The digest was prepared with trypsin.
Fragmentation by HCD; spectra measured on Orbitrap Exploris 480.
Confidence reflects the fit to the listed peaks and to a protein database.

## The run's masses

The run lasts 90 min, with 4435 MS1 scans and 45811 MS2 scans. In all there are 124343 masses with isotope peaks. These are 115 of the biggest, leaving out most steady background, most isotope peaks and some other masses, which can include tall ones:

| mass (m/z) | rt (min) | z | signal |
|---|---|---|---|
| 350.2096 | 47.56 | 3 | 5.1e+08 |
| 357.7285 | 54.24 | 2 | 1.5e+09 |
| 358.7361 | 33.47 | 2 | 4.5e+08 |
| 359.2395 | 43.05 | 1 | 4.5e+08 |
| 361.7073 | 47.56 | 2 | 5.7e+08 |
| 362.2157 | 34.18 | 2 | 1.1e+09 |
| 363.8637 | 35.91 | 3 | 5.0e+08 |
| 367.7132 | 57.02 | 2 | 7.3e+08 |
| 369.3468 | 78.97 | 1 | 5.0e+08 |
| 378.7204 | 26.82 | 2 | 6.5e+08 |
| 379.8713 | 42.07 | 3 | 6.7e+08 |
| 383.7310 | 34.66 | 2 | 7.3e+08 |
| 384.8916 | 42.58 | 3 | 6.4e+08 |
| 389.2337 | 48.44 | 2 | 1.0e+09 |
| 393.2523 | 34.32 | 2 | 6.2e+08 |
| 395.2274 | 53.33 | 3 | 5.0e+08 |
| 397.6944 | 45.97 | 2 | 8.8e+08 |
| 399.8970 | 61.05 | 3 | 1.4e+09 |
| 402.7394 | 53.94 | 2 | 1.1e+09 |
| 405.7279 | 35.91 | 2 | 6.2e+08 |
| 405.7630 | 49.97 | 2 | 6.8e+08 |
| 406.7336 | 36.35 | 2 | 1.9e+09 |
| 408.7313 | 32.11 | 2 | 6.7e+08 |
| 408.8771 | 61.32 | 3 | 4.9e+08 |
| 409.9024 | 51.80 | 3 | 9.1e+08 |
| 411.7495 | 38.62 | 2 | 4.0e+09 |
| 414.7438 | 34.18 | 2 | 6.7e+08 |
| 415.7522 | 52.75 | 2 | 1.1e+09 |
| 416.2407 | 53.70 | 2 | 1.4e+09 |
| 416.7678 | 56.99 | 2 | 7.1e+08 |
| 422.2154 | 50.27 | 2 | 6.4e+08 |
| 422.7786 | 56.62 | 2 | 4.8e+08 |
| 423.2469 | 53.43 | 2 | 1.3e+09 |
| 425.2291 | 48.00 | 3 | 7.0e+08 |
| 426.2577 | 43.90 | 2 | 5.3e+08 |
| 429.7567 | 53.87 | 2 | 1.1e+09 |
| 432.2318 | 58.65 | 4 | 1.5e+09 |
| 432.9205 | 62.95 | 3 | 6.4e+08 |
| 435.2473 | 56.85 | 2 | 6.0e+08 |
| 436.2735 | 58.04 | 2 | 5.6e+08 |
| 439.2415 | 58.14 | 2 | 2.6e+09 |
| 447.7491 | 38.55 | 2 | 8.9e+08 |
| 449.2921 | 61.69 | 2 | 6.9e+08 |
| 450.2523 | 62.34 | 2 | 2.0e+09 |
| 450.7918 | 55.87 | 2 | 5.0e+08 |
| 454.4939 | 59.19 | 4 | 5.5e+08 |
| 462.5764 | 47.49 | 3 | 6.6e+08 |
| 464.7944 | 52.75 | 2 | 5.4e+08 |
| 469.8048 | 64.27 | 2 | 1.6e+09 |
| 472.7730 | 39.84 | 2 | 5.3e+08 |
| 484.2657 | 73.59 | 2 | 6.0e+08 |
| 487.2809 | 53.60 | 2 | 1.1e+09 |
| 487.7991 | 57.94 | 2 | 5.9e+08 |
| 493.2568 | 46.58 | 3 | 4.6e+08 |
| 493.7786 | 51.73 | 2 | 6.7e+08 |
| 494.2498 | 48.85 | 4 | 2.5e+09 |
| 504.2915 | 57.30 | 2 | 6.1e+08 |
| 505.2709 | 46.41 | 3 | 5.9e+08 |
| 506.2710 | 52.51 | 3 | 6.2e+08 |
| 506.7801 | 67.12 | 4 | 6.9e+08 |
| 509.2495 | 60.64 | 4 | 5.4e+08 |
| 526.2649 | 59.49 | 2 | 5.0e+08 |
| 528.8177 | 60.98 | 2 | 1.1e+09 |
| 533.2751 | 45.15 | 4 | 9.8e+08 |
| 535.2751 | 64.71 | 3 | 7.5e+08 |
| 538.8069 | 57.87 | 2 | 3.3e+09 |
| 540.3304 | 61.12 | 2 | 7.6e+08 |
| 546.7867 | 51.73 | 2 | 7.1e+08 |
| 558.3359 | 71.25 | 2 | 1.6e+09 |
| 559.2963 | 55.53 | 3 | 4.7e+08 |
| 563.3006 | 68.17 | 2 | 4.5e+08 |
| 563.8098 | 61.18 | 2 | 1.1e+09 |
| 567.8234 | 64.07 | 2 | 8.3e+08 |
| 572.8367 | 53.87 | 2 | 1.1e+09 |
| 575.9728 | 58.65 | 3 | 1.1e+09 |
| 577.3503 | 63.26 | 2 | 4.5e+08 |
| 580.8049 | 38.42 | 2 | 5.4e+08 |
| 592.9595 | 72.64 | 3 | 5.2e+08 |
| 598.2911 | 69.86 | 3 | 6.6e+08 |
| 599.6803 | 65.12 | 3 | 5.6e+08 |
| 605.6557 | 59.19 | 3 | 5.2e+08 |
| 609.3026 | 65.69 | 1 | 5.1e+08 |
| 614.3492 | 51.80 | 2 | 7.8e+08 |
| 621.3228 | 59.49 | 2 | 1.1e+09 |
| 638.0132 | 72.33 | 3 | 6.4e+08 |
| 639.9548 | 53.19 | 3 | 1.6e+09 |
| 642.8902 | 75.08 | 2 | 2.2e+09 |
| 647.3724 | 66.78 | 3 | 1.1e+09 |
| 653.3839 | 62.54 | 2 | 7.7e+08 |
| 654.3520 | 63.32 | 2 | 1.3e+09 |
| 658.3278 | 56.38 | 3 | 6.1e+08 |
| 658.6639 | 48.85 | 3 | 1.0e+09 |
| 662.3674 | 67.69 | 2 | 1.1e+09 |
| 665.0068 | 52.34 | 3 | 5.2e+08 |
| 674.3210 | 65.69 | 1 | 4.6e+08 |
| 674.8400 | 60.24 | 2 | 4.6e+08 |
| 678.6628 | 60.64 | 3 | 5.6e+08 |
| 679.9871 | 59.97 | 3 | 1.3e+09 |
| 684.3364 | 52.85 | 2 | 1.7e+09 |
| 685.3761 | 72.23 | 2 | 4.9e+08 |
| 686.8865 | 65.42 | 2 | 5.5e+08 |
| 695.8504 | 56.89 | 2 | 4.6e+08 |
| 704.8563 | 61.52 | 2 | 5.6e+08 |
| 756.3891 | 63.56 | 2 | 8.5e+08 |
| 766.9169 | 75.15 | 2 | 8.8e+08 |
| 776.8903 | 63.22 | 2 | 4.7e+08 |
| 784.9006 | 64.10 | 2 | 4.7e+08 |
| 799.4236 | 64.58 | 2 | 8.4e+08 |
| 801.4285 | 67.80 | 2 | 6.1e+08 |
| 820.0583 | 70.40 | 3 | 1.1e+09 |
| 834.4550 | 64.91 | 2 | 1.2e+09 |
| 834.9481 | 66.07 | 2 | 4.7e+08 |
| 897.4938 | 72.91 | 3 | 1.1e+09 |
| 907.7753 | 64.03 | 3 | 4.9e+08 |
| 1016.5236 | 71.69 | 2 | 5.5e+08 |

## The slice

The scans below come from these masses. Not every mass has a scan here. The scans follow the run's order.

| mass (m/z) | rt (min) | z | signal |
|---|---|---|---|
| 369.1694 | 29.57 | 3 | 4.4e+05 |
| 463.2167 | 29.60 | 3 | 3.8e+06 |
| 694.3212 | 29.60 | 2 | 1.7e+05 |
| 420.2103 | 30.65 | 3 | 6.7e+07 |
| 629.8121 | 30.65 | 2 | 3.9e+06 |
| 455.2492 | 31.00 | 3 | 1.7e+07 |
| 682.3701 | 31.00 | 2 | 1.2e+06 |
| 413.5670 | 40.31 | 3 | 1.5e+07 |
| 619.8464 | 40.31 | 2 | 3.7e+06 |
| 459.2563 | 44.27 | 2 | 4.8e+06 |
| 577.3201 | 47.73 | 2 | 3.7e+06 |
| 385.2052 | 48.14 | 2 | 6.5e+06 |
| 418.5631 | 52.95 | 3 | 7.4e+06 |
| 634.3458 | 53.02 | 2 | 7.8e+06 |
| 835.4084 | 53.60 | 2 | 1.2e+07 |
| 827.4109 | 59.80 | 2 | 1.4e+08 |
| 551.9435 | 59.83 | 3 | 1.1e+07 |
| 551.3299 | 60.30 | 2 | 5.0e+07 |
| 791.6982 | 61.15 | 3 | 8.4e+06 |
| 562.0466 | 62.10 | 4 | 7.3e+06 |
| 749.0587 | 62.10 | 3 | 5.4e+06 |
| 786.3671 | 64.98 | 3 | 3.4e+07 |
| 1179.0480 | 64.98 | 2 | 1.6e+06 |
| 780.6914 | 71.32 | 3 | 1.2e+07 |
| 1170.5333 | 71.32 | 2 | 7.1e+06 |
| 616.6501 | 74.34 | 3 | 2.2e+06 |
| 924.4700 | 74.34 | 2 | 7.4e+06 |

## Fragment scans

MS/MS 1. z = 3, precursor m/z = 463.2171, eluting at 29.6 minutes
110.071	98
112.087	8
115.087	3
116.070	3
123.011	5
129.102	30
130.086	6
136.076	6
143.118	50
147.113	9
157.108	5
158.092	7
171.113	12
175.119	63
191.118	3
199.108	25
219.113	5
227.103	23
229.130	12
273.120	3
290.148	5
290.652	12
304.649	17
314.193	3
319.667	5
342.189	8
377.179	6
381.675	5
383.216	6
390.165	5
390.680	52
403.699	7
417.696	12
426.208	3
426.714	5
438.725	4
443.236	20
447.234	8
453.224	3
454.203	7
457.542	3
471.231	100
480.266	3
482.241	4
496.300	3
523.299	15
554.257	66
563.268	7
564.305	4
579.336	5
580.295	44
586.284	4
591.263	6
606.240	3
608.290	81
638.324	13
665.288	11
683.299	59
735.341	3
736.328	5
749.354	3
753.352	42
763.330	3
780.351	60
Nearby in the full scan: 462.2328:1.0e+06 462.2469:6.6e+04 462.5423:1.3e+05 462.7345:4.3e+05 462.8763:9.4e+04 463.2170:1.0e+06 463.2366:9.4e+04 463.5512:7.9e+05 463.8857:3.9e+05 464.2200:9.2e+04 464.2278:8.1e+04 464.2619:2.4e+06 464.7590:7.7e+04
Likeliest peptide: RNAEHPEYTDR - almost certain
Peak annotations: 175.119 [y1 +R], 290.148 [y2 +D], 554.257 [y4 +YT], 683.299 [y5 +E], 780.351 [y6 +P], 390.680 [y6^2], 342.189 [b3 +RNA], 471.231 [b4 +E], 608.290 [b5 +H], 304.649 [b5^2], 417.696 [b7^2 +PE], 157.108 [y1-H2O], 158.092 [y1-NH3], 273.120 [y2-NH3], 665.288 [y5-H2O], 763.330 [y6-NH3], 381.675 [y6-H2O^2], 453.224 [b4-H2O], 454.203 [b4-NH3], 591.263 [b5-NH3], 314.193 [a3], 443.236 [a4], 580.295 [a5], 457.542 [precursor-NH3^3], 199.108 [PE-CO internal], 227.103 [PE internal], 390.165 [PEY internal], 606.240 [PEYTD internal], 110.071 [immonium H], 112.087 [immonium R-NH3], 136.076 [immonium Y]

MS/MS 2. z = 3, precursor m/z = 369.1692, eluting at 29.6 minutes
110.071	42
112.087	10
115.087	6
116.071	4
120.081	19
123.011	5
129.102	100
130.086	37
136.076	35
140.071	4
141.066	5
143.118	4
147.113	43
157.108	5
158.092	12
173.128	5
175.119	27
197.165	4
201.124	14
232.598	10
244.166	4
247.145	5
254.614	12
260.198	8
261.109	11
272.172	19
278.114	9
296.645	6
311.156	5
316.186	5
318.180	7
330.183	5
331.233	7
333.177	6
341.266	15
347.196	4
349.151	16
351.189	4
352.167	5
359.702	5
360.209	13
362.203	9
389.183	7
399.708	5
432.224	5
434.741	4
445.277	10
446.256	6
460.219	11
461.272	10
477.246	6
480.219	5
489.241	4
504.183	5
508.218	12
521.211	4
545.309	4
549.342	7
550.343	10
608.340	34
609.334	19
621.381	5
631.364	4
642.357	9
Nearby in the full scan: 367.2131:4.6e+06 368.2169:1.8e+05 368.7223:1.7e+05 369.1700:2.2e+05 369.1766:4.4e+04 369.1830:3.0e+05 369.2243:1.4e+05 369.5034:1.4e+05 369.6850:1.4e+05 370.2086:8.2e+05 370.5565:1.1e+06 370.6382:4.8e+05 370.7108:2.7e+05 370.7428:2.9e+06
Likeliest peptide: unknown

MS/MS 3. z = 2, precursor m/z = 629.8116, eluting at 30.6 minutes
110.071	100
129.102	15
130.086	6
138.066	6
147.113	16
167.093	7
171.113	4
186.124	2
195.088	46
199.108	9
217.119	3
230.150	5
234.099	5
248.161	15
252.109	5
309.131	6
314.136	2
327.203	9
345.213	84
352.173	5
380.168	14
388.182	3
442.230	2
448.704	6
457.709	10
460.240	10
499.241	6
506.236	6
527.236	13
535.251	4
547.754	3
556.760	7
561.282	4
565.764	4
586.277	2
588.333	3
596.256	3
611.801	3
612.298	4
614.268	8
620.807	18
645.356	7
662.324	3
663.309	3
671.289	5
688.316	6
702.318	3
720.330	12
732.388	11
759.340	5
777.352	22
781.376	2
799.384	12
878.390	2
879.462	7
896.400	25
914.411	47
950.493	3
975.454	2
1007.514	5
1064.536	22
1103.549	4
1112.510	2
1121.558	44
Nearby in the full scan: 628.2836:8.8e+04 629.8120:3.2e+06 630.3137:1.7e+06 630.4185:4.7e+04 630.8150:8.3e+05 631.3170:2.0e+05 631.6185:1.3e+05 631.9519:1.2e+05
Likeliest peptide: HGGGAFSGKDPTK - almost certain
Peak annotations: 147.113 [y1 +K], 248.161 [y2 +T], 345.213 [y3 +P], 460.240 [y4 +D], 588.333 [y5 +K], 645.356 [y6 +G], 732.388 [y7 +S], 879.462 [y8 +F], 950.493 [y9 +A], 1007.514 [y10 +G], 1064.536 [y11 +G], 1121.558 [y12 +G], 561.282 [y12^2], 195.088 [b2 +HG], 252.109 [b3 +G], 309.131 [b4 +G], 380.168 [b5 +A], 527.236 [b6 +F], 614.268 [b7 +S], 671.289 [b8 +G], 799.384 [b9 +K], 914.411 [b10 +D], 457.709 [b10^2], 506.236 [b11^2 +P], 1112.510 [b12 +T], 556.760 [b12^2], 129.102 [y1-H2O], 130.086 [y1-NH3], 230.150 [y2-H2O], 327.203 [y3-H2O], 442.230 [y4-H2O], 1103.549 [y12-H2O], 234.099 [b3-H2O], 596.256 [b7-H2O], 781.376 [b9-H2O], 896.400 [b10-H2O], 448.704 [b10-H2O^2], 547.754 [b12-H2O^2], 167.093 [a2], 352.173 [a5], 499.241 [a6], 586.277 [a7], 620.807 [precursor-H2O^2], 171.113 [PT-CO internal], 186.124 [GK internal], 199.108 [PT internal], 314.136 [DPT internal], 388.182 [SGKD internal], 110.071 [immonium H]

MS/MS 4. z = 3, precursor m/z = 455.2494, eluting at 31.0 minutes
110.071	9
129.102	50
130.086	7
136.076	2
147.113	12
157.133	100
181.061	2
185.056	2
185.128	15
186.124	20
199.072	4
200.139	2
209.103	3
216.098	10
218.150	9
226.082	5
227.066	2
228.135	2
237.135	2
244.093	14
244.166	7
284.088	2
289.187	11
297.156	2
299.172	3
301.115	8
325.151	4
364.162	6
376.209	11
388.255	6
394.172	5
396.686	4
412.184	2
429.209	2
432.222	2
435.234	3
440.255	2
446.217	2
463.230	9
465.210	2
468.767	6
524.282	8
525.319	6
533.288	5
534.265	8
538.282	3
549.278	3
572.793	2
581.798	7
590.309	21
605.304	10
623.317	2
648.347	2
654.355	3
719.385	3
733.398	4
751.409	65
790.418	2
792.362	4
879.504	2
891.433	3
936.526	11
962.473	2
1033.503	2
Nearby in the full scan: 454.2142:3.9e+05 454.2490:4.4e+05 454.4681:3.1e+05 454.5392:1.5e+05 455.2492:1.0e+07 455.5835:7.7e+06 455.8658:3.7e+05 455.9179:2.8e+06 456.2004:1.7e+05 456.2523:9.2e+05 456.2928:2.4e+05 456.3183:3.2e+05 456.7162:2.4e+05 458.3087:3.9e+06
Likeliest peptide: AINEGKPEHVAAK - almost certain
Peak annotations: 147.113 [y1 +K], 218.150 [y2 +A], 289.187 [y3 +A], 388.255 [y4 +V], 525.319 [y5 +H], 654.355 [y6 +E], 751.409 [y7 +P], 376.209 [y7^2], 879.504 [y8 +K], 440.255 [y8^2], 936.526 [y9 +G], 468.767 [y9^2], 533.288 [y10^2 +E], 590.309 [y11^2 +N], 185.128 [b2 +AI], 299.172 [b3 +N], 538.282 [b10^2], 129.102 [y1-H2O], 130.086 [y1-NH3], 200.139 [y2-H2O], 733.398 [y7-H2O], 524.282 [y10-H2O^2], 581.798 [y11-NH3^2], 157.133 [a2], 186.124 [GK internal], 216.098 [NE-CO internal], 226.082 [NE-H2O internal], 228.135 [IN internal], 237.135 [HV internal], 244.093 [NE internal], 301.115 [NEG internal], 364.162 [PEH internal], 429.209 [NEGK internal], 463.230 [PEHV internal], 534.265 [PEHVA internal], 605.304 [PEHVAA internal], 110.071 [immonium H]

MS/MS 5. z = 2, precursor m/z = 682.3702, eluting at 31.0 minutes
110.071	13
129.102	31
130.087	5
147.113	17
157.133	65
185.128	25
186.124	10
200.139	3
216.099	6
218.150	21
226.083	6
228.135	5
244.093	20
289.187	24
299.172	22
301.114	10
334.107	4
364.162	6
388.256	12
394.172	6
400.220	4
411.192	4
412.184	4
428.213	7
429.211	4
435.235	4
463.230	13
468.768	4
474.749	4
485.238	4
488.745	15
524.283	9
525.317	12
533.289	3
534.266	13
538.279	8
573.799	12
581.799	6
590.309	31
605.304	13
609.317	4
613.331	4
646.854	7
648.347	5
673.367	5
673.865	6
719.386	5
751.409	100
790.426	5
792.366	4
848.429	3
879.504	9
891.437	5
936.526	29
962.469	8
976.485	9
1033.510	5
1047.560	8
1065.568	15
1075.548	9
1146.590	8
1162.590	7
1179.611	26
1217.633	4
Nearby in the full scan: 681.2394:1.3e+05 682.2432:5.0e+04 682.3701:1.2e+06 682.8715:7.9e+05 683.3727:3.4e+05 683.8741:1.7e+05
Same neutral mass as scan 4, in a different charge state and at about the same time. The peaks in common include that scan's y4, y5, y7, y8, y9, y9^2, y10^2 and y11^2.
Likeliest peptide: AINEGKPEHVAAK - almost certain
Peak annotations: 147.113 [y1 +K], 218.150 [y2 +A], 289.187 [y3 +A], 388.256 [y4 +V], 525.317 [y5 +H], 751.409 [y7 +PE], 879.504 [y8 +K], 936.526 [y9 +G], 468.768 [y9^2], 1065.568 [y10 +E], 533.289 [y10^2], 1179.611 [y11 +N], 590.309 [y11^2], 646.854 [y12^2 +I], 185.128 [b2 +AI], 299.172 [b3 +N], 428.213 [b4 +E], 485.238 [b5 +G], 613.331 [b6 +K], 976.485 [b9 +PEH], 488.745 [b9^2], 1075.548 [b10 +V], 538.279 [b10^2], 1146.590 [b11 +A], 573.799 [b11^2], 1217.633 [b12 +A], 609.317 [b12^2], 129.102 [y1-H2O], 130.087 [y1-NH3], 200.139 [y2-H2O], 1047.560 [y10-H2O], 524.283 [y10-H2O^2], 1162.590 [y11-NH3], 581.799 [y11-NH3^2], 411.192 [b4-NH3], 157.133 [a2], 400.220 [a4], 673.367 [precursor-H2O^2], 186.124 [GK internal], 216.099 [NE-CO internal], 226.083 [NE-H2O internal], 228.135 [IN internal], 244.093 [NE internal], 301.114 [NEG internal], 364.162 [PEH internal], 429.211 [NEGK internal], 463.230 [PEHV internal], 534.266 [PEHVA internal], 605.304 [PEHVAA internal], 110.071 [immonium H], 673.865 [precursor-H2O^2 13C]

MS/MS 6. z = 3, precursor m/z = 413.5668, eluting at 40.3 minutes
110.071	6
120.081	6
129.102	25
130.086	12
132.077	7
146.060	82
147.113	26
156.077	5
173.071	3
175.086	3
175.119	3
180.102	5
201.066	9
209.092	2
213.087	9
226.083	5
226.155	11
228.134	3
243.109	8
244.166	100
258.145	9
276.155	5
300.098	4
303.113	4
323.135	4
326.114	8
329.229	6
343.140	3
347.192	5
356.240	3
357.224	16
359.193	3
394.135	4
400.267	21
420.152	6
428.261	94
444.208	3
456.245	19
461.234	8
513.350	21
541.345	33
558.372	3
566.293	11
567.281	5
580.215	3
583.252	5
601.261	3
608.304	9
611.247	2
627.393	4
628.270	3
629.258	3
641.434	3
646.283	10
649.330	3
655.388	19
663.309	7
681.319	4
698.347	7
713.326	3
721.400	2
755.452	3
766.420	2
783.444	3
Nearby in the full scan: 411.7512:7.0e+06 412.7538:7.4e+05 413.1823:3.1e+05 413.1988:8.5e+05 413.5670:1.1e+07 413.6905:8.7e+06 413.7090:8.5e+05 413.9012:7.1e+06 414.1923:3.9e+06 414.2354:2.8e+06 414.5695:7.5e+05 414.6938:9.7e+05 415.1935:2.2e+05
Likeliest peptide: RSIAINQPDPK - almost certain
Peak annotations: 147.113 [y1 +K], 244.166 [y2 +P], 359.193 [y3 +D], 180.102 [y3^2], 456.245 [y4 +P], 698.347 [y6 +NQ], 357.224 [b3 +RSI], 428.261 [b4 +A], 541.345 [b5 +I], 655.388 [b6 +N], 783.444 [b7 +Q], 129.102 [y1-H2O], 130.086 [y1-NH3], 226.155 [y2-H2O], 566.293 [y5-H2O], 567.281 [y5-NH3], 681.319 [y6-NH3], 766.420 [b7-NH3], 329.229 [a3], 400.267 [a4], 513.350 [a5], 627.393 [a6], 755.452 [a7], 213.087 [PD internal], 228.134 [IN internal], 243.109 [NQ internal]

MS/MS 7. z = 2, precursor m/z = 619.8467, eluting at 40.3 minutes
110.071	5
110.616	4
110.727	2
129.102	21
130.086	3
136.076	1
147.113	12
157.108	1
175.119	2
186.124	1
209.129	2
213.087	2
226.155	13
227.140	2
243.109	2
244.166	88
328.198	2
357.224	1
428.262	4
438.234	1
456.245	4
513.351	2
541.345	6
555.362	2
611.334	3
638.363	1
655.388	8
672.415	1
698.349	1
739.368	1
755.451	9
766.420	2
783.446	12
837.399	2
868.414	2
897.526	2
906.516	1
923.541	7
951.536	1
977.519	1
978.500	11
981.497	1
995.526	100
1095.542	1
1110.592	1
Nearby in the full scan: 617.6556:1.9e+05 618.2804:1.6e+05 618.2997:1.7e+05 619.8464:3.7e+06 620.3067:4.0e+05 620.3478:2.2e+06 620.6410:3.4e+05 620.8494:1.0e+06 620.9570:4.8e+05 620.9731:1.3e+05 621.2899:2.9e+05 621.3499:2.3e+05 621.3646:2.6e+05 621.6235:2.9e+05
The same neutral mass as scan 6, in a different charge state and at about the same time. Shared peaks include that scan's b4, b5, b6, b7, y1, y2, y4 and y6.
Likeliest peptide: RSIAINQPDPK - almost certain
Peak annotations: 147.113 [y1 +K], 244.166 [y2 +P], 456.245 [y4 +PD], 698.349 [y6 +NQ], 357.224 [b3 +RSI], 428.262 [b4 +A], 541.345 [b5 +I], 655.388 [b6 +N], 328.198 [b6^2], 783.446 [b7 +Q], 995.526 [b9 +PD], 129.102 [y1-H2O], 130.086 [y1-NH3], 226.155 [y2-H2O], 227.140 [y2-NH3], 438.234 [y4-H2O], 638.363 [b6-NH3], 766.420 [b7-NH3], 977.519 [b9-H2O], 978.500 [b9-NH3], 513.351 [a5], 755.451 [a7], 611.334 [precursor-NH3^2], 213.087 [PD internal], 243.109 [NQ internal]

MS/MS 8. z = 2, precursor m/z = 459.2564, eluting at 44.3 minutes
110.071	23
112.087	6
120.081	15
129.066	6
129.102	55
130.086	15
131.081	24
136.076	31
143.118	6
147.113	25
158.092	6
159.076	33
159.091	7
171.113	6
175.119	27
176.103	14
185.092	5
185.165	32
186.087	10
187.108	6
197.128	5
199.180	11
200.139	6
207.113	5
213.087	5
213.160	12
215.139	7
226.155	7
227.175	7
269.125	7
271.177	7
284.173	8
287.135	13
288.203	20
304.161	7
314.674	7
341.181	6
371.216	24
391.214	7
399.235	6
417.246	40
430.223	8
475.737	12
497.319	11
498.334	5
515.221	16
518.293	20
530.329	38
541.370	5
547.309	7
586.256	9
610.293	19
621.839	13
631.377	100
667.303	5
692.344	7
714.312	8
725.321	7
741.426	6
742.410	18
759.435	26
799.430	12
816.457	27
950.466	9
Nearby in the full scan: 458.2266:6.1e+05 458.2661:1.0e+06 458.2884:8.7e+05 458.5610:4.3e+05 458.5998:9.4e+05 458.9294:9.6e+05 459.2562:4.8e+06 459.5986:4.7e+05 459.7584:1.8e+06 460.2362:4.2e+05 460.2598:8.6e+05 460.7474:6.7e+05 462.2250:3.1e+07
Likeliest peptide: TGQTIERI - almost certain
Peak annotations: 288.203 [y2 +RI], 417.246 [y3 +E], 530.329 [y4 +I], 631.377 [y5 +T], 759.435 [y6 +Q], 816.457 [y7 +G], 159.076 [b2 +TG], 287.135 [b3 +Q], 271.177 [y2-NH3], 399.235 [y3-H2O], 741.426 [y6-H2O], 742.410 [y6-NH3], 371.216 [y6-H2O^2], 799.430 [y7-NH3], 269.125 [b3-H2O], 131.081 [a2], 158.092 [GQ-CO internal], 186.087 [GQ internal], 197.128 [TI-H2O internal], 215.139 [TI internal], 112.087 [immonium R-NH3]

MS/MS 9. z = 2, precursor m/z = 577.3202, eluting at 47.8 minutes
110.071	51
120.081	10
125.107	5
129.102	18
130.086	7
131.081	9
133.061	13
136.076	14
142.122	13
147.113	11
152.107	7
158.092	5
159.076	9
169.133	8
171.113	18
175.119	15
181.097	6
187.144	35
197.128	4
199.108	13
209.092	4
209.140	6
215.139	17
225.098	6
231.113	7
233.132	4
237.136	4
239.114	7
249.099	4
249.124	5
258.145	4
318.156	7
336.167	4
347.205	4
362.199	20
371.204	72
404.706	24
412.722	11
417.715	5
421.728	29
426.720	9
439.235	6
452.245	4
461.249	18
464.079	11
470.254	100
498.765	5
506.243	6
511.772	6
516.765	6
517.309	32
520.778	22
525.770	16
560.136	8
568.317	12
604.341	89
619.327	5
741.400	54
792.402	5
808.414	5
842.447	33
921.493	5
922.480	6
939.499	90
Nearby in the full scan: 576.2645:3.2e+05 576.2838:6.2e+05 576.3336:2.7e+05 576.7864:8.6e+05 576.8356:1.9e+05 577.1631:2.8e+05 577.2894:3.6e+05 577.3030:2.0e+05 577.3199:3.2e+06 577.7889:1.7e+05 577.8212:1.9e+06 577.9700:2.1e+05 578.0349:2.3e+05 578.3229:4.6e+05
Likeliest peptide: LTPTHSGLTAR - almost certain
Peak annotations: 175.119 [y1 +R], 347.205 [y3 +TA], 517.309 [y5 +GL], 604.341 [y6 +S], 741.400 [y7 +H], 371.204 [y7^2], 842.447 [y8 +T], 421.728 [y8^2], 939.499 [y9 +P], 470.254 [y9^2], 520.778 [y10^2 +T], 215.139 [b2 +LT], 158.092 [y1-NH3], 362.199 [y7-H2O^2], 412.722 [y8-H2O^2], 921.493 [y9-H2O], 922.480 [y9-NH3], 461.249 [y9-H2O^2], 511.772 [y10-H2O^2], 197.128 [b2-H2O], 187.144 [a2], 568.317 [precursor-H2O^2], 171.113 [GL internal], 181.097 [TP-H2O internal], 199.108 [TP internal], 225.098 [HS internal], 239.114 [TH internal], 258.145 [SGL internal], 318.156 [PTH-H2O internal], 336.167 [PTH internal], 110.071 [immonium H]

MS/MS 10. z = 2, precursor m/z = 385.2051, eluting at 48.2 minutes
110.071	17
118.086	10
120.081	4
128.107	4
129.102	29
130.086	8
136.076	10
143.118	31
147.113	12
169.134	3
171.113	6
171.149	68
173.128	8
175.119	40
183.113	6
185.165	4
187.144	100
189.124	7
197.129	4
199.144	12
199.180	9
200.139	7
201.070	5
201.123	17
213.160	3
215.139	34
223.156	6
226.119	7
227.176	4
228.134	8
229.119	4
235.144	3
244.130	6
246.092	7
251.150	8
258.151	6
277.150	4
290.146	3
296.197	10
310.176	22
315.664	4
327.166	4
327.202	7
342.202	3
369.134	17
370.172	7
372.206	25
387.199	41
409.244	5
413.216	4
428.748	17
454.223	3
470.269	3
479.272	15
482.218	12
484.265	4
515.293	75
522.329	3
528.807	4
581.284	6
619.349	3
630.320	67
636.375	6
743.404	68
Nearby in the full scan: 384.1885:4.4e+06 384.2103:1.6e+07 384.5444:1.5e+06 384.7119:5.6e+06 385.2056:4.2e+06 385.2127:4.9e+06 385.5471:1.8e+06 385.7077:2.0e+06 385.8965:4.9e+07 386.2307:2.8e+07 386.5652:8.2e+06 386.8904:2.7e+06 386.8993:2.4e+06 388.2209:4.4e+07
Likeliest peptide: none found

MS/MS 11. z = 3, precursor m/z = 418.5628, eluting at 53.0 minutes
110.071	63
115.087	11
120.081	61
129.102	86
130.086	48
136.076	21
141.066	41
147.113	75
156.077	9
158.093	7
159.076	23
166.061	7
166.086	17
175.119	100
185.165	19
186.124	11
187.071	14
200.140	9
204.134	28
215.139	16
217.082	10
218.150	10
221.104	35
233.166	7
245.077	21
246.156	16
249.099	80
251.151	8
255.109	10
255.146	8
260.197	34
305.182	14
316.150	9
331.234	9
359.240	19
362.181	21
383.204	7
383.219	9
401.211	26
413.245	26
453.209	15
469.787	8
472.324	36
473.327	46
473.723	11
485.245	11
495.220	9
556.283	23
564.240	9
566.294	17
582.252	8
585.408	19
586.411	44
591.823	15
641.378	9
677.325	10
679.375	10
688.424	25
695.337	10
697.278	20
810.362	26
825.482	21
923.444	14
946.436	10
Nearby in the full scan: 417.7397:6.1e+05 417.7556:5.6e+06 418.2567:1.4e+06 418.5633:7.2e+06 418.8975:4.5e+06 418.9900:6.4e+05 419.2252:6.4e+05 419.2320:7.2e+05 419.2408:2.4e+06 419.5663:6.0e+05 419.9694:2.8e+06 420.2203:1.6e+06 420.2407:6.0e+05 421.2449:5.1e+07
Likeliest peptide: ADEIHSDLILK - almost certain
Peak annotations: 147.113 [y1 +K], 260.197 [y2 +L], 688.424 [y6], 825.482 [y7 +H], 413.245 [y7^2], 469.787 [y8^2 +I], 591.823 [y10^2 +DE], 187.071 [b2 +AD], 129.102 [y1-H2O], 130.086 [y1-NH3], 159.076 [a2], 316.150 [SDL internal], 453.209 [IHSD internal], 495.220 [DEIH internal], 110.071 [immonium H]

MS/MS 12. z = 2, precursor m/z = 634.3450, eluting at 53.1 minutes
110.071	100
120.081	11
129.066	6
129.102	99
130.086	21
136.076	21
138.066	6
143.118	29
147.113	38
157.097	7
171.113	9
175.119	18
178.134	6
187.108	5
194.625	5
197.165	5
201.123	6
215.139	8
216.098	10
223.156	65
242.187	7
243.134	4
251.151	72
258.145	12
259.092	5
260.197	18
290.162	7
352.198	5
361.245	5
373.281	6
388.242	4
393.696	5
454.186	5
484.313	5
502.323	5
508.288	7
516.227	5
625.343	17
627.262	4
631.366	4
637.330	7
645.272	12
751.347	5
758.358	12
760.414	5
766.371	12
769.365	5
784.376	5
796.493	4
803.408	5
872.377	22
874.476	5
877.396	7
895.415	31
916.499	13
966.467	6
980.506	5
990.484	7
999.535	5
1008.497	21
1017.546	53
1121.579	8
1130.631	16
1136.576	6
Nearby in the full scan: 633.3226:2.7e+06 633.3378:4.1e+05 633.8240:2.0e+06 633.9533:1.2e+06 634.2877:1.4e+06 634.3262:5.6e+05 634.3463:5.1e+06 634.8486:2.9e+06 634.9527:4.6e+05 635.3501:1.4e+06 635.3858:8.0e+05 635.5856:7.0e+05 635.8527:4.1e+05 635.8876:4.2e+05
Likeliest peptide: HLTGVEEEILK - highly likely
Peak annotations: 147.113 [y1 +K], 260.197 [y2 +L], 373.281 [y3 +I], 502.323 [y4 +E], 631.366 [y5 +E], 760.414 [y6 +E], 916.499 [y8 +GV], 1017.546 [y9 +T], 1130.631 [y10 +L], 251.151 [b2 +HL], 352.198 [b3 +T], 508.288 [b5 +GV], 637.330 [b6 +E], 766.371 [b7 +E], 895.415 [b8 +E], 1008.497 [b9 +I], 1121.579 [b10 +L], 129.102 [y1-H2O], 130.086 [y1-NH3], 242.187 [y2-H2O], 484.313 [y4-H2O], 999.535 [y9-H2O], 990.484 [b9-H2O], 223.156 [a2], 980.506 [a9], 625.343 [precursor-H2O^2], 157.097 [GV internal], 215.139 [LT internal], 243.134 [EI internal], 258.145 [TGV internal], 259.092 [EE internal], 110.071 [immonium H]

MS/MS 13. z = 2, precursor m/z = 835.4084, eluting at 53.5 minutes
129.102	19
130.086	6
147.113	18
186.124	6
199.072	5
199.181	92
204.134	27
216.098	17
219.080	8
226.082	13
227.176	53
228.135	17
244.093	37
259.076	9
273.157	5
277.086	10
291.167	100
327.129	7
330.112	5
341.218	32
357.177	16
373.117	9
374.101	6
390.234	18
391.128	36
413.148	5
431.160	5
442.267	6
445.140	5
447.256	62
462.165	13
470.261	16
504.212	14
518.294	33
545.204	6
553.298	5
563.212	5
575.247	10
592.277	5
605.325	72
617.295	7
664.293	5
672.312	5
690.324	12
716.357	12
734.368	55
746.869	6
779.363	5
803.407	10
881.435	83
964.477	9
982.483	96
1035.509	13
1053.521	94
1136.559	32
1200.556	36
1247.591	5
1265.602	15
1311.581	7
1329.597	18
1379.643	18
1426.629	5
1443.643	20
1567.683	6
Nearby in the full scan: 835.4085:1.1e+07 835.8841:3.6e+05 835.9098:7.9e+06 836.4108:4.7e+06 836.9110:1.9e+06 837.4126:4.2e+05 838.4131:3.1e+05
Likeliest peptide: ILNEM[Oxidation]ATFESAGVSGK - almost certain
Peak annotations: 147.113 [y1 +K], 204.134 [y2 +G], 291.167 [y3 +S], 390.234 [y4 +V], 447.256 [y5 +G], 518.294 [y6 +A], 605.325 [y7 +S], 734.368 [y8 +E], 881.435 [y9 +F], 982.483 [y10 +T], 1053.521 [y11 +A], 1200.556 [y12 +M[Oxidation]], 1329.597 [y13 +E], 1443.643 [y14 +N], 227.176 [b2 +IL], 341.218 [b3 +N], 470.261 [b4 +E], 617.295 [b5 +M[Oxidation]], 1379.643 [b13], 129.102 [y1-H2O], 130.086 [y1-NH3], 186.124 [y2-H2O], 273.157 [y3-H2O], 716.357 [y8-H2O], 964.477 [y10-H2O], 1035.509 [y11-H2O], 1136.559 [y12-CH4SO], 1265.602 [y13-CH4SO], 1311.581 [y13-H2O], 553.298 [b5-CH4SO], 199.181 [a2], 442.267 [a4], 803.407 [precursor-CH4SO^2], 216.098 [SAG internal], 219.080 [M[Oxidation]A internal], 226.082 [NE-H2O internal], 228.135 [LN internal], 244.093 [NE internal], 259.076 [EM[Oxidation]-H2O internal], 277.086 [EM[Oxidation] internal], 357.177 [LNE internal], 373.117 [NEM[Oxidation]-H2O internal], 391.128 [NEM[Oxidation] internal], 462.165 [NEM[Oxidation]A internal], 504.212 [LNEM[Oxidation] internal]

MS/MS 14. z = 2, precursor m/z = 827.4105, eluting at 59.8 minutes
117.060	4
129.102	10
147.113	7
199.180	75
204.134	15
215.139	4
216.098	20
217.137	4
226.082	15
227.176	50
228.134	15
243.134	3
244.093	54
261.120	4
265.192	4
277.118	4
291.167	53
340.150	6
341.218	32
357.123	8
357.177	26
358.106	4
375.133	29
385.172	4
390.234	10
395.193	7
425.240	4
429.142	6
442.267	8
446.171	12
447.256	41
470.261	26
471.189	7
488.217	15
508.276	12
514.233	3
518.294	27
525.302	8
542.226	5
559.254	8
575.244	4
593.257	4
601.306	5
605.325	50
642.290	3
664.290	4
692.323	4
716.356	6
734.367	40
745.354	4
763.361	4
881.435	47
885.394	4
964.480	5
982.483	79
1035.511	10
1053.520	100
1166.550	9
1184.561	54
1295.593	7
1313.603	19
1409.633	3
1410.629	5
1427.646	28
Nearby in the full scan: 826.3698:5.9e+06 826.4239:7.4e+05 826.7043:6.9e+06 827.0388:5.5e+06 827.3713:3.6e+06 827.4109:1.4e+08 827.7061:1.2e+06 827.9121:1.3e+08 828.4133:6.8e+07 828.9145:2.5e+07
Relative to scan 13, this peptide measures about 16.00 Da lighter. Recurring here: scan 13's y4, y5, y6, y7, y8, y9, y10 and y11. Moved by the same mass: that scan's b5 to 601.306, y12 to 1184.561, y13 to 1313.603, y14 to 1427.646.
Likeliest peptide: ILNEMATFESAGVSGK - almost certain
Peak annotations: 147.113 [y1 +K], 204.134 [y2 +G], 291.167 [y3 +S], 390.234 [y4 +V], 447.256 [y5 +G], 518.294 [y6 +A], 605.325 [y7 +S], 734.367 [y8 +E], 881.435 [y9 +F], 982.483 [y10 +T], 1053.520 [y11 +A], 1184.561 [y12 +M], 1313.603 [y13 +E], 1427.646 [y14 +N], 227.176 [b2 +IL], 341.218 [b3 +N], 470.261 [b4 +E], 601.306 [b5 +M], 129.102 [y1-H2O], 716.356 [y8-H2O], 964.480 [y10-H2O], 1035.511 [y11-H2O], 1166.550 [y12-H2O], 1295.593 [y13-H2O], 1409.633 [y14-H2O], 1410.629 [y14-NH3], 199.180 [a2], 442.267 [a4], 216.098 [SAG internal], 226.082 [NE-H2O internal], 228.134 [LN internal], 244.093 [NE internal], 277.118 [FE internal], 357.123 [NEM-H2O internal], 357.177 [LNE internal], 375.133 [NEM internal], 446.171 [NEMA internal], 488.217 [LNEM internal]

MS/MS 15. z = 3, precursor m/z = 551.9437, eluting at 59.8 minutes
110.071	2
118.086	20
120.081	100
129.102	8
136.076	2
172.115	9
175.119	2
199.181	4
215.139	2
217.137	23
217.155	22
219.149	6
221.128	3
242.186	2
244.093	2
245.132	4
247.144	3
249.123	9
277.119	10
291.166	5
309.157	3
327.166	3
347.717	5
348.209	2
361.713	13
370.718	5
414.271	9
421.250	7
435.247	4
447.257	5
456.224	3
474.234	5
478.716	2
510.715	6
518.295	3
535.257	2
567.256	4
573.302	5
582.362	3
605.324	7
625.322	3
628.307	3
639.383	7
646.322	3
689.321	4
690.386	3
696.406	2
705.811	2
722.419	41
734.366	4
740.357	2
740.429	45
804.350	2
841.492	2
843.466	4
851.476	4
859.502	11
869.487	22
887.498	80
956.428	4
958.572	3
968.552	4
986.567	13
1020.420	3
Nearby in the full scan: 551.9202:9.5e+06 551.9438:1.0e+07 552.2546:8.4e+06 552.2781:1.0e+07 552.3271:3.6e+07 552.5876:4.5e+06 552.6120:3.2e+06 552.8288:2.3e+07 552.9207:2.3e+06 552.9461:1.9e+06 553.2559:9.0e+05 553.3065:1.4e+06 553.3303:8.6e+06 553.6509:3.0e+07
The same neutral mass as scan 14, at another charge and at about the same time. The peaks in common include scan 14's y3, y5, y6, y7 and y8.
Likeliest peptide: ILNEMATFESAGVSGK - highly likely
Peak annotations: 291.166 [y3 +SGK], 447.257 [y5 +GV], 518.295 [y6 +A], 605.324 [y7 +S], 734.366 [y8 +E], 129.102 [y1-H2O], 705.811 [y14-NH3^2], 199.181 [a2], 120.081 [immonium F]

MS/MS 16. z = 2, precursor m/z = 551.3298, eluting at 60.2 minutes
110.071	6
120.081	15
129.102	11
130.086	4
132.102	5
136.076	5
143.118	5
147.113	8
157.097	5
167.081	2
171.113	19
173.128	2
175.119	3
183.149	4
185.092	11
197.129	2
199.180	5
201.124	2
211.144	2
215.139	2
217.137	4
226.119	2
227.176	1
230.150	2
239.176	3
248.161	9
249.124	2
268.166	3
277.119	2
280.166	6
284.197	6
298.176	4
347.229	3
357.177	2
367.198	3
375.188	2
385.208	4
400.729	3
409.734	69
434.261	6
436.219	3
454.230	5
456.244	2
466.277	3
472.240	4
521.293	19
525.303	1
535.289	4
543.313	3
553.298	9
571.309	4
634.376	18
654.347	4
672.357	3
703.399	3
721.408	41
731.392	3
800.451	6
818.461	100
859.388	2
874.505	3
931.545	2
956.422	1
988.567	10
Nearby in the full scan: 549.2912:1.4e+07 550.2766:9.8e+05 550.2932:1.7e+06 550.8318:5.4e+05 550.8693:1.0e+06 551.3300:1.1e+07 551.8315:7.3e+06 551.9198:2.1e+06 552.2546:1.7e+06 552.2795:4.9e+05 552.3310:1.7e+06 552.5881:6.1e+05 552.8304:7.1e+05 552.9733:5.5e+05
Likeliest peptide: LGLPSISSVTK - almost certain
Peak annotations: 147.113 [y1 +K], 248.161 [y2 +T], 347.229 [y3 +V], 434.261 [y4 +S], 521.293 [y5 +S], 634.376 [y6 +I], 721.408 [y7 +S], 818.461 [y8 +P], 409.734 [y8^2], 931.545 [y9 +L], 466.277 [y9^2], 988.567 [y10 +G], 171.113 [b2 +LG], 284.197 [b3 +L], 129.102 [y1-H2O], 130.086 [y1-NH3], 230.150 [y2-H2O], 703.399 [y7-H2O], 800.451 [y8-H2O], 400.729 [y8-H2O^2], 143.118 [a2], 157.097 [PS-CO internal], 167.081 [PS-H2O internal], 173.128 [SI-CO internal], 183.149 [LP-CO internal], 185.092 [PS internal], 201.124 [SI internal], 211.144 [LP internal], 268.166 [GLP internal], 280.166 [LPS-H2O internal], 298.176 [LPS internal], 375.188 [SISS internal], 385.208 [PSIS internal], 472.240 [PSISS internal], 571.309 [PSISSV internal]

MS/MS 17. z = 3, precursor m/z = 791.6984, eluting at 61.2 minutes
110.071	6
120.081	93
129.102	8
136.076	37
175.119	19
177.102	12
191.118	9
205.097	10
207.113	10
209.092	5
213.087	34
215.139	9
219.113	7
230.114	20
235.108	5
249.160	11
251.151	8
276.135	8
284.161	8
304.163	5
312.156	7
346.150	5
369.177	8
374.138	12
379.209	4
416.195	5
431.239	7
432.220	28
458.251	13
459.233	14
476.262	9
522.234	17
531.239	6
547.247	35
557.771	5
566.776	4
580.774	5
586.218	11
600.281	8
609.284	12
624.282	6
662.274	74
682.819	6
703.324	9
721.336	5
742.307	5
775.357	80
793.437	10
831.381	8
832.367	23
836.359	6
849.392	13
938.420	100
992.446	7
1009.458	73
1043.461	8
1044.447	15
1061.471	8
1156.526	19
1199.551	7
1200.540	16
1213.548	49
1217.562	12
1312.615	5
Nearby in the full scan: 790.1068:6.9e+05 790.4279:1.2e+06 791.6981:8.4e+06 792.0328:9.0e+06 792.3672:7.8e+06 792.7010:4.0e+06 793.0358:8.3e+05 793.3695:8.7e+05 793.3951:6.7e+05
Likeliest peptide: QPHLPM[Oxidation]EPDVGFAYIDDQER - almost certain
Peak annotations: 175.119 [y1 +R], 304.163 [y2 +E], 432.220 [y3 +Q], 547.247 [y4 +D], 662.274 [y5 +D], 775.357 [y6 +I], 938.420 [y7 +Y], 1009.458 [y8 +A], 1156.526 [y9 +F], 1213.548 [y10 +G], 1312.615 [y11 +V], 476.262 [b4], 849.392 [b7 +PM[Oxidation]E], 1061.471 [b9 +PD], 531.239 [b9^2], 580.774 [b10^2 +V], 1217.562 [b11 +G], 609.284 [b11^2], 682.819 [b12^2 +F], 209.092 [b2-NH3], 346.150 [b3-NH3], 458.251 [b4-H2O], 459.233 [b4-NH3], 703.324 [b6-NH3], 831.381 [b7-H2O], 832.367 [b7-NH3], 416.195 [b7-H2O^2], 1043.461 [b9-H2O], 1044.447 [b9-NH3], 522.234 [b9-H2O^2], 1199.551 [b11-H2O], 1200.540 [b11-NH3], 600.281 [b11-H2O^2], 177.102 [GF-CO internal], 191.118 [FA-CO internal], 205.097 [GF internal], 207.113 [AY-CO internal], 213.087 [PD internal], 219.113 [FA internal], 235.108 [AY internal], 251.151 [HL internal], 276.135 [GFA internal], 312.156 [PDV internal], 369.177 [PDVG internal], 374.138 [PM[Oxidation]E internal], 586.218 [PM[Oxidation]EPD internal], 721.336 [PHLPM[Oxidation]E internal], 110.071 [immonium H], 120.081 [immonium F], 136.076 [immonium Y]

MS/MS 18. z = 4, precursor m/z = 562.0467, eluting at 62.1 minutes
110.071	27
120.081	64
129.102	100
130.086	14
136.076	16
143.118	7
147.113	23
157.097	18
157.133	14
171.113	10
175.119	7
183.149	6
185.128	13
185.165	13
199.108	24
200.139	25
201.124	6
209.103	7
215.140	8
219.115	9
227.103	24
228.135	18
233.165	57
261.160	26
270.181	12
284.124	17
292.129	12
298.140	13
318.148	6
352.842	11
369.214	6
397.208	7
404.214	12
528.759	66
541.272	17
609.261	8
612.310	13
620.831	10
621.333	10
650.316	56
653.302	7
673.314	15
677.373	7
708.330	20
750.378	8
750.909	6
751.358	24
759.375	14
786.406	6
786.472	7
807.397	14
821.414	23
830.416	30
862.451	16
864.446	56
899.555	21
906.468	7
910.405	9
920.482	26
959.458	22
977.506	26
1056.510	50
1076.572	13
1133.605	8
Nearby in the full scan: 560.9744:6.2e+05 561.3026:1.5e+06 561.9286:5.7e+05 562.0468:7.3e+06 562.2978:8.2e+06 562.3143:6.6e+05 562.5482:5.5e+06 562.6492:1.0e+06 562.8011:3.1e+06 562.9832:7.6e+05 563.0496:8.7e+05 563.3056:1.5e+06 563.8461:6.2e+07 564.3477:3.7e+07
Likeliest peptide: GVLVGHDVEAVIPEAFAHGAEK - almost certain
Peak annotations: 147.113 [y1 +K], 404.214 [y4 +GAE], 541.272 [y5 +H], 612.310 [y6 +A], 759.375 [y7 +F], 830.416 [y8 +A], 959.458 [y9 +E], 1056.510 [y10 +P], 528.759 [y10^2], 352.842 [y10^3], 157.097 [b2 +GV], 270.181 [b3 +L], 906.468 [b9], 977.506 [b10 +A], 1076.572 [b11 +V], 130.086 [y1-NH3], 129.102 [a2], 143.118 [AV-CO internal], 171.113 [AV internal], 199.108 [PE-CO internal], 209.103 [AH internal], 227.103 [PE internal], 298.140 [PEA internal], 653.302 [PEAFAH internal], 110.071 [immonium H], 120.081 [immonium F]

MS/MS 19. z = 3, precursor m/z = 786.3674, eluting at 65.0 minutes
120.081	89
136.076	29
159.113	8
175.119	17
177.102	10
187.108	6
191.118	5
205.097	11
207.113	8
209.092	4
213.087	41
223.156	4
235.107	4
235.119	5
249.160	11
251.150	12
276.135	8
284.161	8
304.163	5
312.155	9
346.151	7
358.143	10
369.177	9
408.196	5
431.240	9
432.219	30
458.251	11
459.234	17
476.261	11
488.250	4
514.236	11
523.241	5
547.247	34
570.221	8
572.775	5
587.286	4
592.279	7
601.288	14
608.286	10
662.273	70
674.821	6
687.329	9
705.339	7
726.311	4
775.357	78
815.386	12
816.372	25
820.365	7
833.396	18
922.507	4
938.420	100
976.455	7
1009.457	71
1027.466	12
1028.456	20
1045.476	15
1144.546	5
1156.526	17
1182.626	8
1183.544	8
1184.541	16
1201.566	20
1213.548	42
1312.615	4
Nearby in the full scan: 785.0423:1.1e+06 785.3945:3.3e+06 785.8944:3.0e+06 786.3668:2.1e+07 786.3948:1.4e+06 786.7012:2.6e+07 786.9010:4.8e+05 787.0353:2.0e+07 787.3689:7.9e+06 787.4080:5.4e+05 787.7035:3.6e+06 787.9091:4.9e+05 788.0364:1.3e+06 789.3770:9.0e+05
Compared with scan 17, this peptide measures about 15.99 Da lighter. The peaks in common include that scan's y4, y5, y6, y7, y8, y9, y10 and y11. Shifted by that mass, divided by the ion's charge: that scan's b7 to 833.396, b9 to 1045.476, b9^2 to 523.241, b10^2 to 572.775, b11 to 1201.566.
Likeliest peptide: QPHLPMEPDVGFAYIDDQER - almost certain
Peak annotations: 175.119 [y1 +R], 304.163 [y2 +E], 432.219 [y3 +Q], 547.247 [y4 +D], 662.273 [y5 +D], 775.357 [y6 +I], 938.420 [y7 +Y], 1009.457 [y8 +A], 1156.526 [y9 +F], 1213.548 [y10 +G], 1312.615 [y11 +V], 476.261 [b4], 833.396 [b7 +PME], 1045.476 [b9 +PD], 523.241 [b9^2], 1144.546 [b10 +V], 572.775 [b10^2], 1201.566 [b11 +G], 601.288 [b11^2], 674.821 [b12^2 +F], 1027.466 [b18^2], 209.092 [b2-NH3], 346.151 [b3-NH3], 458.251 [b4-H2O], 459.234 [b4-NH3], 687.329 [b6-NH3], 815.386 [b7-H2O], 816.372 [b7-NH3], 408.196 [b7-H2O^2], 1028.456 [b9-NH3], 514.236 [b9-H2O^2], 1183.544 [b11-H2O], 1184.541 [b11-NH3], 592.279 [b11-H2O^2], 177.102 [GF-CO internal], 205.097 [GF internal], 207.113 [AY-CO internal], 213.087 [PD internal], 223.156 [HL-CO internal], 235.107 [AY internal], 235.119 [PH internal], 251.150 [HL internal], 276.135 [GFA internal], 312.155 [PDV internal], 358.143 [PME internal], 369.177 [PDVG internal], 570.221 [PMEPD internal], 587.286 [PDVGFA internal], 705.339 [PHLPME internal], 120.081 [immonium F], 136.076 [immonium Y]

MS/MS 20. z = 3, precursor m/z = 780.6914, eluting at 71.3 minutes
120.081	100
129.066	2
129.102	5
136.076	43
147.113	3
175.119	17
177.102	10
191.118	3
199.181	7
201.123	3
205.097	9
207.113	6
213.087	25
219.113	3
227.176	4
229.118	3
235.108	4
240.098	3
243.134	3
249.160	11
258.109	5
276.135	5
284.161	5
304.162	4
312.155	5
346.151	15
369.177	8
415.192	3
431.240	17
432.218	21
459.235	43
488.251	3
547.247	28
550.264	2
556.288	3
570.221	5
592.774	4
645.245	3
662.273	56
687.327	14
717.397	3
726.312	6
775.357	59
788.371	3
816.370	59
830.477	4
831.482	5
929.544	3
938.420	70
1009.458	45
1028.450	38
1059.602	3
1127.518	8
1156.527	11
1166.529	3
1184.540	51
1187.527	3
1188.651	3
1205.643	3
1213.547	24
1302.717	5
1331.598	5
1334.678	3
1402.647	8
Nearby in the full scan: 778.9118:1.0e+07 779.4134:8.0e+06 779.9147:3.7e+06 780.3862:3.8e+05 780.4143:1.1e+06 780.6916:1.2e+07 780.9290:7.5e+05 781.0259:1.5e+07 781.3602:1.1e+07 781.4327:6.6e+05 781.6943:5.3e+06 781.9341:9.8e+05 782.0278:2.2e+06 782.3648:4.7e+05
Compared with scan 19, this peptide measures about 17.03 Da lighter. The peaks in common include that scan's y3, y4, y5, y6, y7, y8, y9 and y10. Shifted by that mass: scan 19's b4 to 459.235, b7 to 816.370, b9 to 1028.450, b10 to 1127.518, b11 to 1184.540.
Likeliest peptide: [Gln->pyro-Glu]-QPHLPMEPDVGFAYIDDQER - almost certain
Peak annotations: 175.119 [y1 +R], 304.162 [y2 +E], 432.218 [y3 +Q], 547.247 [y4 +D], 662.273 [y5 +D], 775.357 [y6 +I], 938.420 [y7 +Y], 1009.458 [y8 +A], 1156.527 [y9 +F], 1213.547 [y10 +G], 346.151 [b3 +[Gln->pyro-Glu]-QPH], 459.235 [b4 +L], 556.288 [b5 +P], 687.327 [b6 +M], 816.370 [b7 +E], 1028.450 [b9 +PD], 1127.518 [b10 +V], 1184.540 [b11 +G], 592.774 [b11^2], 1331.598 [b12 +F], 1402.647 [b13 +A], 415.192 [y3-NH3], 645.245 [y5-NH3], 1166.529 [b11-H2O], 431.240 [a4], 788.371 [a7], 177.102 [GF-CO internal], 191.118 [FA-CO internal], 201.123 [ID-CO internal], 205.097 [GF internal], 207.113 [AY-CO internal], 213.087 [PD internal], 219.113 [FA internal], 229.118 [ID internal], 235.108 [AY internal], 240.098 [QE-H2O internal], 258.109 [QE internal], 276.135 [GFA internal], 312.155 [PDV internal], 369.177 [PDVG internal], 570.221 [PMEPD internal], 120.081 [immonium F], 136.076 [immonium Y]

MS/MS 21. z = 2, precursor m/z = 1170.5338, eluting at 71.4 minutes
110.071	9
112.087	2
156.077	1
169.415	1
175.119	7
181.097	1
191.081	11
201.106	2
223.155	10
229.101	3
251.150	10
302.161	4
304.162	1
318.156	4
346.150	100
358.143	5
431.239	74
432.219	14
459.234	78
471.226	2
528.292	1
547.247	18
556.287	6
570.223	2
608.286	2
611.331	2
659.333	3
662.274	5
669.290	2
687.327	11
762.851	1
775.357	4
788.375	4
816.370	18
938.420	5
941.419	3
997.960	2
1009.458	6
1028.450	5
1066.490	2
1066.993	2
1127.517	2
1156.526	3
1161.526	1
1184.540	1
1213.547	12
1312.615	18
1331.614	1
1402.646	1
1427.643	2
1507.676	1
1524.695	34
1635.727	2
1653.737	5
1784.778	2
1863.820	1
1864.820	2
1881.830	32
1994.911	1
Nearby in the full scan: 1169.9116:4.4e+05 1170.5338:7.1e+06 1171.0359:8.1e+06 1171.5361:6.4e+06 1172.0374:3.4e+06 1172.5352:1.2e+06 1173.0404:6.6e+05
The same neutral mass as scan 20, at another charge and at about the same time. Recurring here: that scan's y3, y4, y5, y6, y7, y8, y9 and y10.
Likeliest peptide: [Gln->pyro-Glu]-QPHLPMEPDVGFAYIDDQER - almost certain
Peak annotations: 175.119 [y1 +R], 304.162 [y2 +E], 432.219 [y3 +Q], 547.247 [y4 +D], 662.274 [y5 +D], 775.357 [y6 +I], 938.420 [y7 +Y], 1009.458 [y8 +A], 1156.526 [y9 +F], 1213.547 [y10 +G], 1312.615 [y11 +V], 1427.643 [y12 +D], 1524.695 [y13 +P], 762.851 [y13^2], 1653.737 [y14 +E], 1784.778 [y15 +M], 1881.830 [y16 +P], 941.419 [y16^2], 1994.911 [y17 +L], 997.960 [y17^2], 1066.490 [y18^2 +H], 346.150 [b3 +[Gln->pyro-Glu]-QPH], 459.234 [b4 +L], 556.287 [b5 +P], 687.327 [b6 +M], 816.370 [b7 +E], 1028.450 [b9 +PD], 1127.517 [b10 +V], 1184.540 [b11 +G], 1331.614 [b12 +F], 1402.646 [b13 +A], 1507.676 [y13-NH3], 1635.727 [y14-H2O], 1863.820 [y16-H2O], 1864.820 [y16-NH3], 191.081 [b2-H2O], 181.097 [a2], 318.156 [a3], 431.239 [a4], 528.292 [a5], 659.333 [a6], 788.375 [a7], 1161.526 [precursor-H2O^2], 201.106 [PM-CO internal], 223.155 [HL-CO internal], 229.101 [PM internal], 251.150 [HL internal], 358.143 [PME internal], 471.226 [LPME internal], 570.223 [PMEPD internal], 669.290 [PMEPDV internal], 110.071 [immonium H], 112.087 [immonium R-NH3], 1066.993 [y18^2 13C]

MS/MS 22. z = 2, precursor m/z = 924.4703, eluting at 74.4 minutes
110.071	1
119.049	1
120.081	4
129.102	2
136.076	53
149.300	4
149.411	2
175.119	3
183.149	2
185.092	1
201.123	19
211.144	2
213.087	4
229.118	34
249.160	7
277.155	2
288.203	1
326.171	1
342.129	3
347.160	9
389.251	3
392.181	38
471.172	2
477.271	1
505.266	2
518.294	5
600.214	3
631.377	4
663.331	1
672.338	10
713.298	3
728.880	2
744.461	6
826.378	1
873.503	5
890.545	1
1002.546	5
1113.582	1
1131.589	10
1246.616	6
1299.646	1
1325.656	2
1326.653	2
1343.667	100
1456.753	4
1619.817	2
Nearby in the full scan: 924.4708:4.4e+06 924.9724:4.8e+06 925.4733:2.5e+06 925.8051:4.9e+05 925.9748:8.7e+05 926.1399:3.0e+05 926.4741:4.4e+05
Likeliest peptide: DIYIPN[Deamidated]EEELIETLR - almost certain
Peak annotations: 175.119 [y1 +R], 288.203 [y2 +L], 389.251 [y3 +T], 518.294 [y4 +E], 631.377 [y5 +I], 744.461 [y6 +L], 873.503 [y7 +E], 1002.546 [y8 +E], 1131.589 [y9 +E], 1246.616 [y10 +N[Deamidated]], 1343.667 [y11 +P], 672.338 [y11^2], 1456.753 [y12 +I], 728.880 [y12^2], 1619.817 [y13 +Y], 229.118 [b2 +DI], 392.181 [b3 +Y], 505.266 [b4 +I], 1113.582 [y9-H2O], 1325.656 [y11-H2O], 1326.653 [y11-NH3], 663.331 [y11-H2O^2], 201.123 [a2], 477.271 [a4], 183.149 [IP-CO internal], 185.092 [PN[Deamidated]-CO internal], 211.144 [IP internal], 213.087 [PN[Deamidated] internal], 249.160 [IY-CO internal], 277.155 [IY internal], 326.171 [IPN[Deamidated] internal], 342.129 [PN[Deamidated]E internal], 471.172 [PN[Deamidated]EE internal], 600.214 [PN[Deamidated]EEE internal], 713.298 [PN[Deamidated]EEEL internal], 136.076 [immonium Y]

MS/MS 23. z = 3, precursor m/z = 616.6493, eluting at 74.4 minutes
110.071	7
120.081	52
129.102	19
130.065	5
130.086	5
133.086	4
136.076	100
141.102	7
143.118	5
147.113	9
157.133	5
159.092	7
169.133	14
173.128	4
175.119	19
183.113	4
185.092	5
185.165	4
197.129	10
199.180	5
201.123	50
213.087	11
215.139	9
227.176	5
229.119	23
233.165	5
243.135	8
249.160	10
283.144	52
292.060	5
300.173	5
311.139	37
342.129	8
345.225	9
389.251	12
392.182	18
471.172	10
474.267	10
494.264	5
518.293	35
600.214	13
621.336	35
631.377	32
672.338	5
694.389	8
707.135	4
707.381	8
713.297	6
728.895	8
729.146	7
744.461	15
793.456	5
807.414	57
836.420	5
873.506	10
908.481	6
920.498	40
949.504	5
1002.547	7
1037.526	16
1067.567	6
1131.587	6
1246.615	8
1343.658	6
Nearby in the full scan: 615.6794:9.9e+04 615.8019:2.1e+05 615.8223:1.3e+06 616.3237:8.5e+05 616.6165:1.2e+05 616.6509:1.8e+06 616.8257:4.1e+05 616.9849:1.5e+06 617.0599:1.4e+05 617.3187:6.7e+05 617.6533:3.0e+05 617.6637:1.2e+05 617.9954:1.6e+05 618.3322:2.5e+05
Same neutral mass as scan 22, in a different charge state and at about the same time. Shared peaks include scan 22's y5, y6, y7, y8, y9, y10, y11 and y11^2.
Likeliest peptide: DIYIPN[Deamidated]EEELIETLR - highly likely
Peak annotations: 175.119 [y1 +R], 389.251 [y3 +TL], 518.293 [y4 +E], 631.377 [y5 +I], 744.461 [y6 +L], 873.506 [y7 +E], 1002.547 [y8 +E], 1131.587 [y9 +E], 1246.615 [y10 +N[Deamidated]], 1343.658 [y11 +P], 672.338 [y11^2], 229.119 [b2 +DI], 392.182 [b3 +Y], 201.123 [a2], 342.129 [PN[Deamidated]E internal], 471.172 [PN[Deamidated]EE internal], 600.214 [PN[Deamidated]EEE internal], 713.297 [PN[Deamidated]EEEL internal], 136.076 [immonium Y]

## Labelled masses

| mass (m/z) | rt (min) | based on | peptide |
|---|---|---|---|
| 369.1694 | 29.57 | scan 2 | unlabelled |
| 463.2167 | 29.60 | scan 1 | RNAEHPEYTDR |
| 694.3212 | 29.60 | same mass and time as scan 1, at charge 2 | RNAEHPEYTDR |
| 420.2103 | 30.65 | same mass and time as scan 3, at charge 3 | HGGGAFSGKDPTK |
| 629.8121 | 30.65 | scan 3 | HGGGAFSGKDPTK |
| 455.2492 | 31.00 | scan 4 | AINEGKPEHVAAK |
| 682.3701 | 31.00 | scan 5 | AINEGKPEHVAAK |
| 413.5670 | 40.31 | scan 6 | RSIAINQPDPK |
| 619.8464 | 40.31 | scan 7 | RSIAINQPDPK |
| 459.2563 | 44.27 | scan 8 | TGQTIERI |
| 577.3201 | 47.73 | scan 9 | LTPTHSGLTAR |
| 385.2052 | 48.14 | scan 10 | unlabelled |
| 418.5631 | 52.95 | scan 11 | ADEIHSDLILK |
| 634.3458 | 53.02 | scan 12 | HLTGVEEEILK |
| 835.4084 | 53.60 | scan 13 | ILNEM[Oxidation]ATFESAGVSGK |
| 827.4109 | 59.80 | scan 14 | ILNEMATFESAGVSGK |
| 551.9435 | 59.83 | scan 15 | ILNEMATFESAGVSGK |
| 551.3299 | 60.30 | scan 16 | LGLPSISSVTK |
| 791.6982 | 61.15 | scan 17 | QPHLPM[Oxidation]EPDVGFAYIDDQER |
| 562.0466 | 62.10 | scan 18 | GVLVGHDVEAVIPEAFAHGAEK |
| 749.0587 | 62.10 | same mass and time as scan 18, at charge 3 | GVLVGHDVEAVIPEAFAHGAEK |
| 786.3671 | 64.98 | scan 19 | QPHLPMEPDVGFAYIDDQER |
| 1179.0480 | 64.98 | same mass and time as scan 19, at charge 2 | QPHLPMEPDVGFAYIDDQER |
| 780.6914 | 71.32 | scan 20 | [Gln->pyro-Glu]-QPHLPMEPDVGFAYIDDQER |
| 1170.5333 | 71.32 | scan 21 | [Gln->pyro-Glu]-QPHLPMEPDVGFAYIDDQER |
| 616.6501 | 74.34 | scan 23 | DIYIPN[Deamidated]EEELIETLR |
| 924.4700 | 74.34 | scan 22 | DIYIPN[Deamidated]EEELIETLR |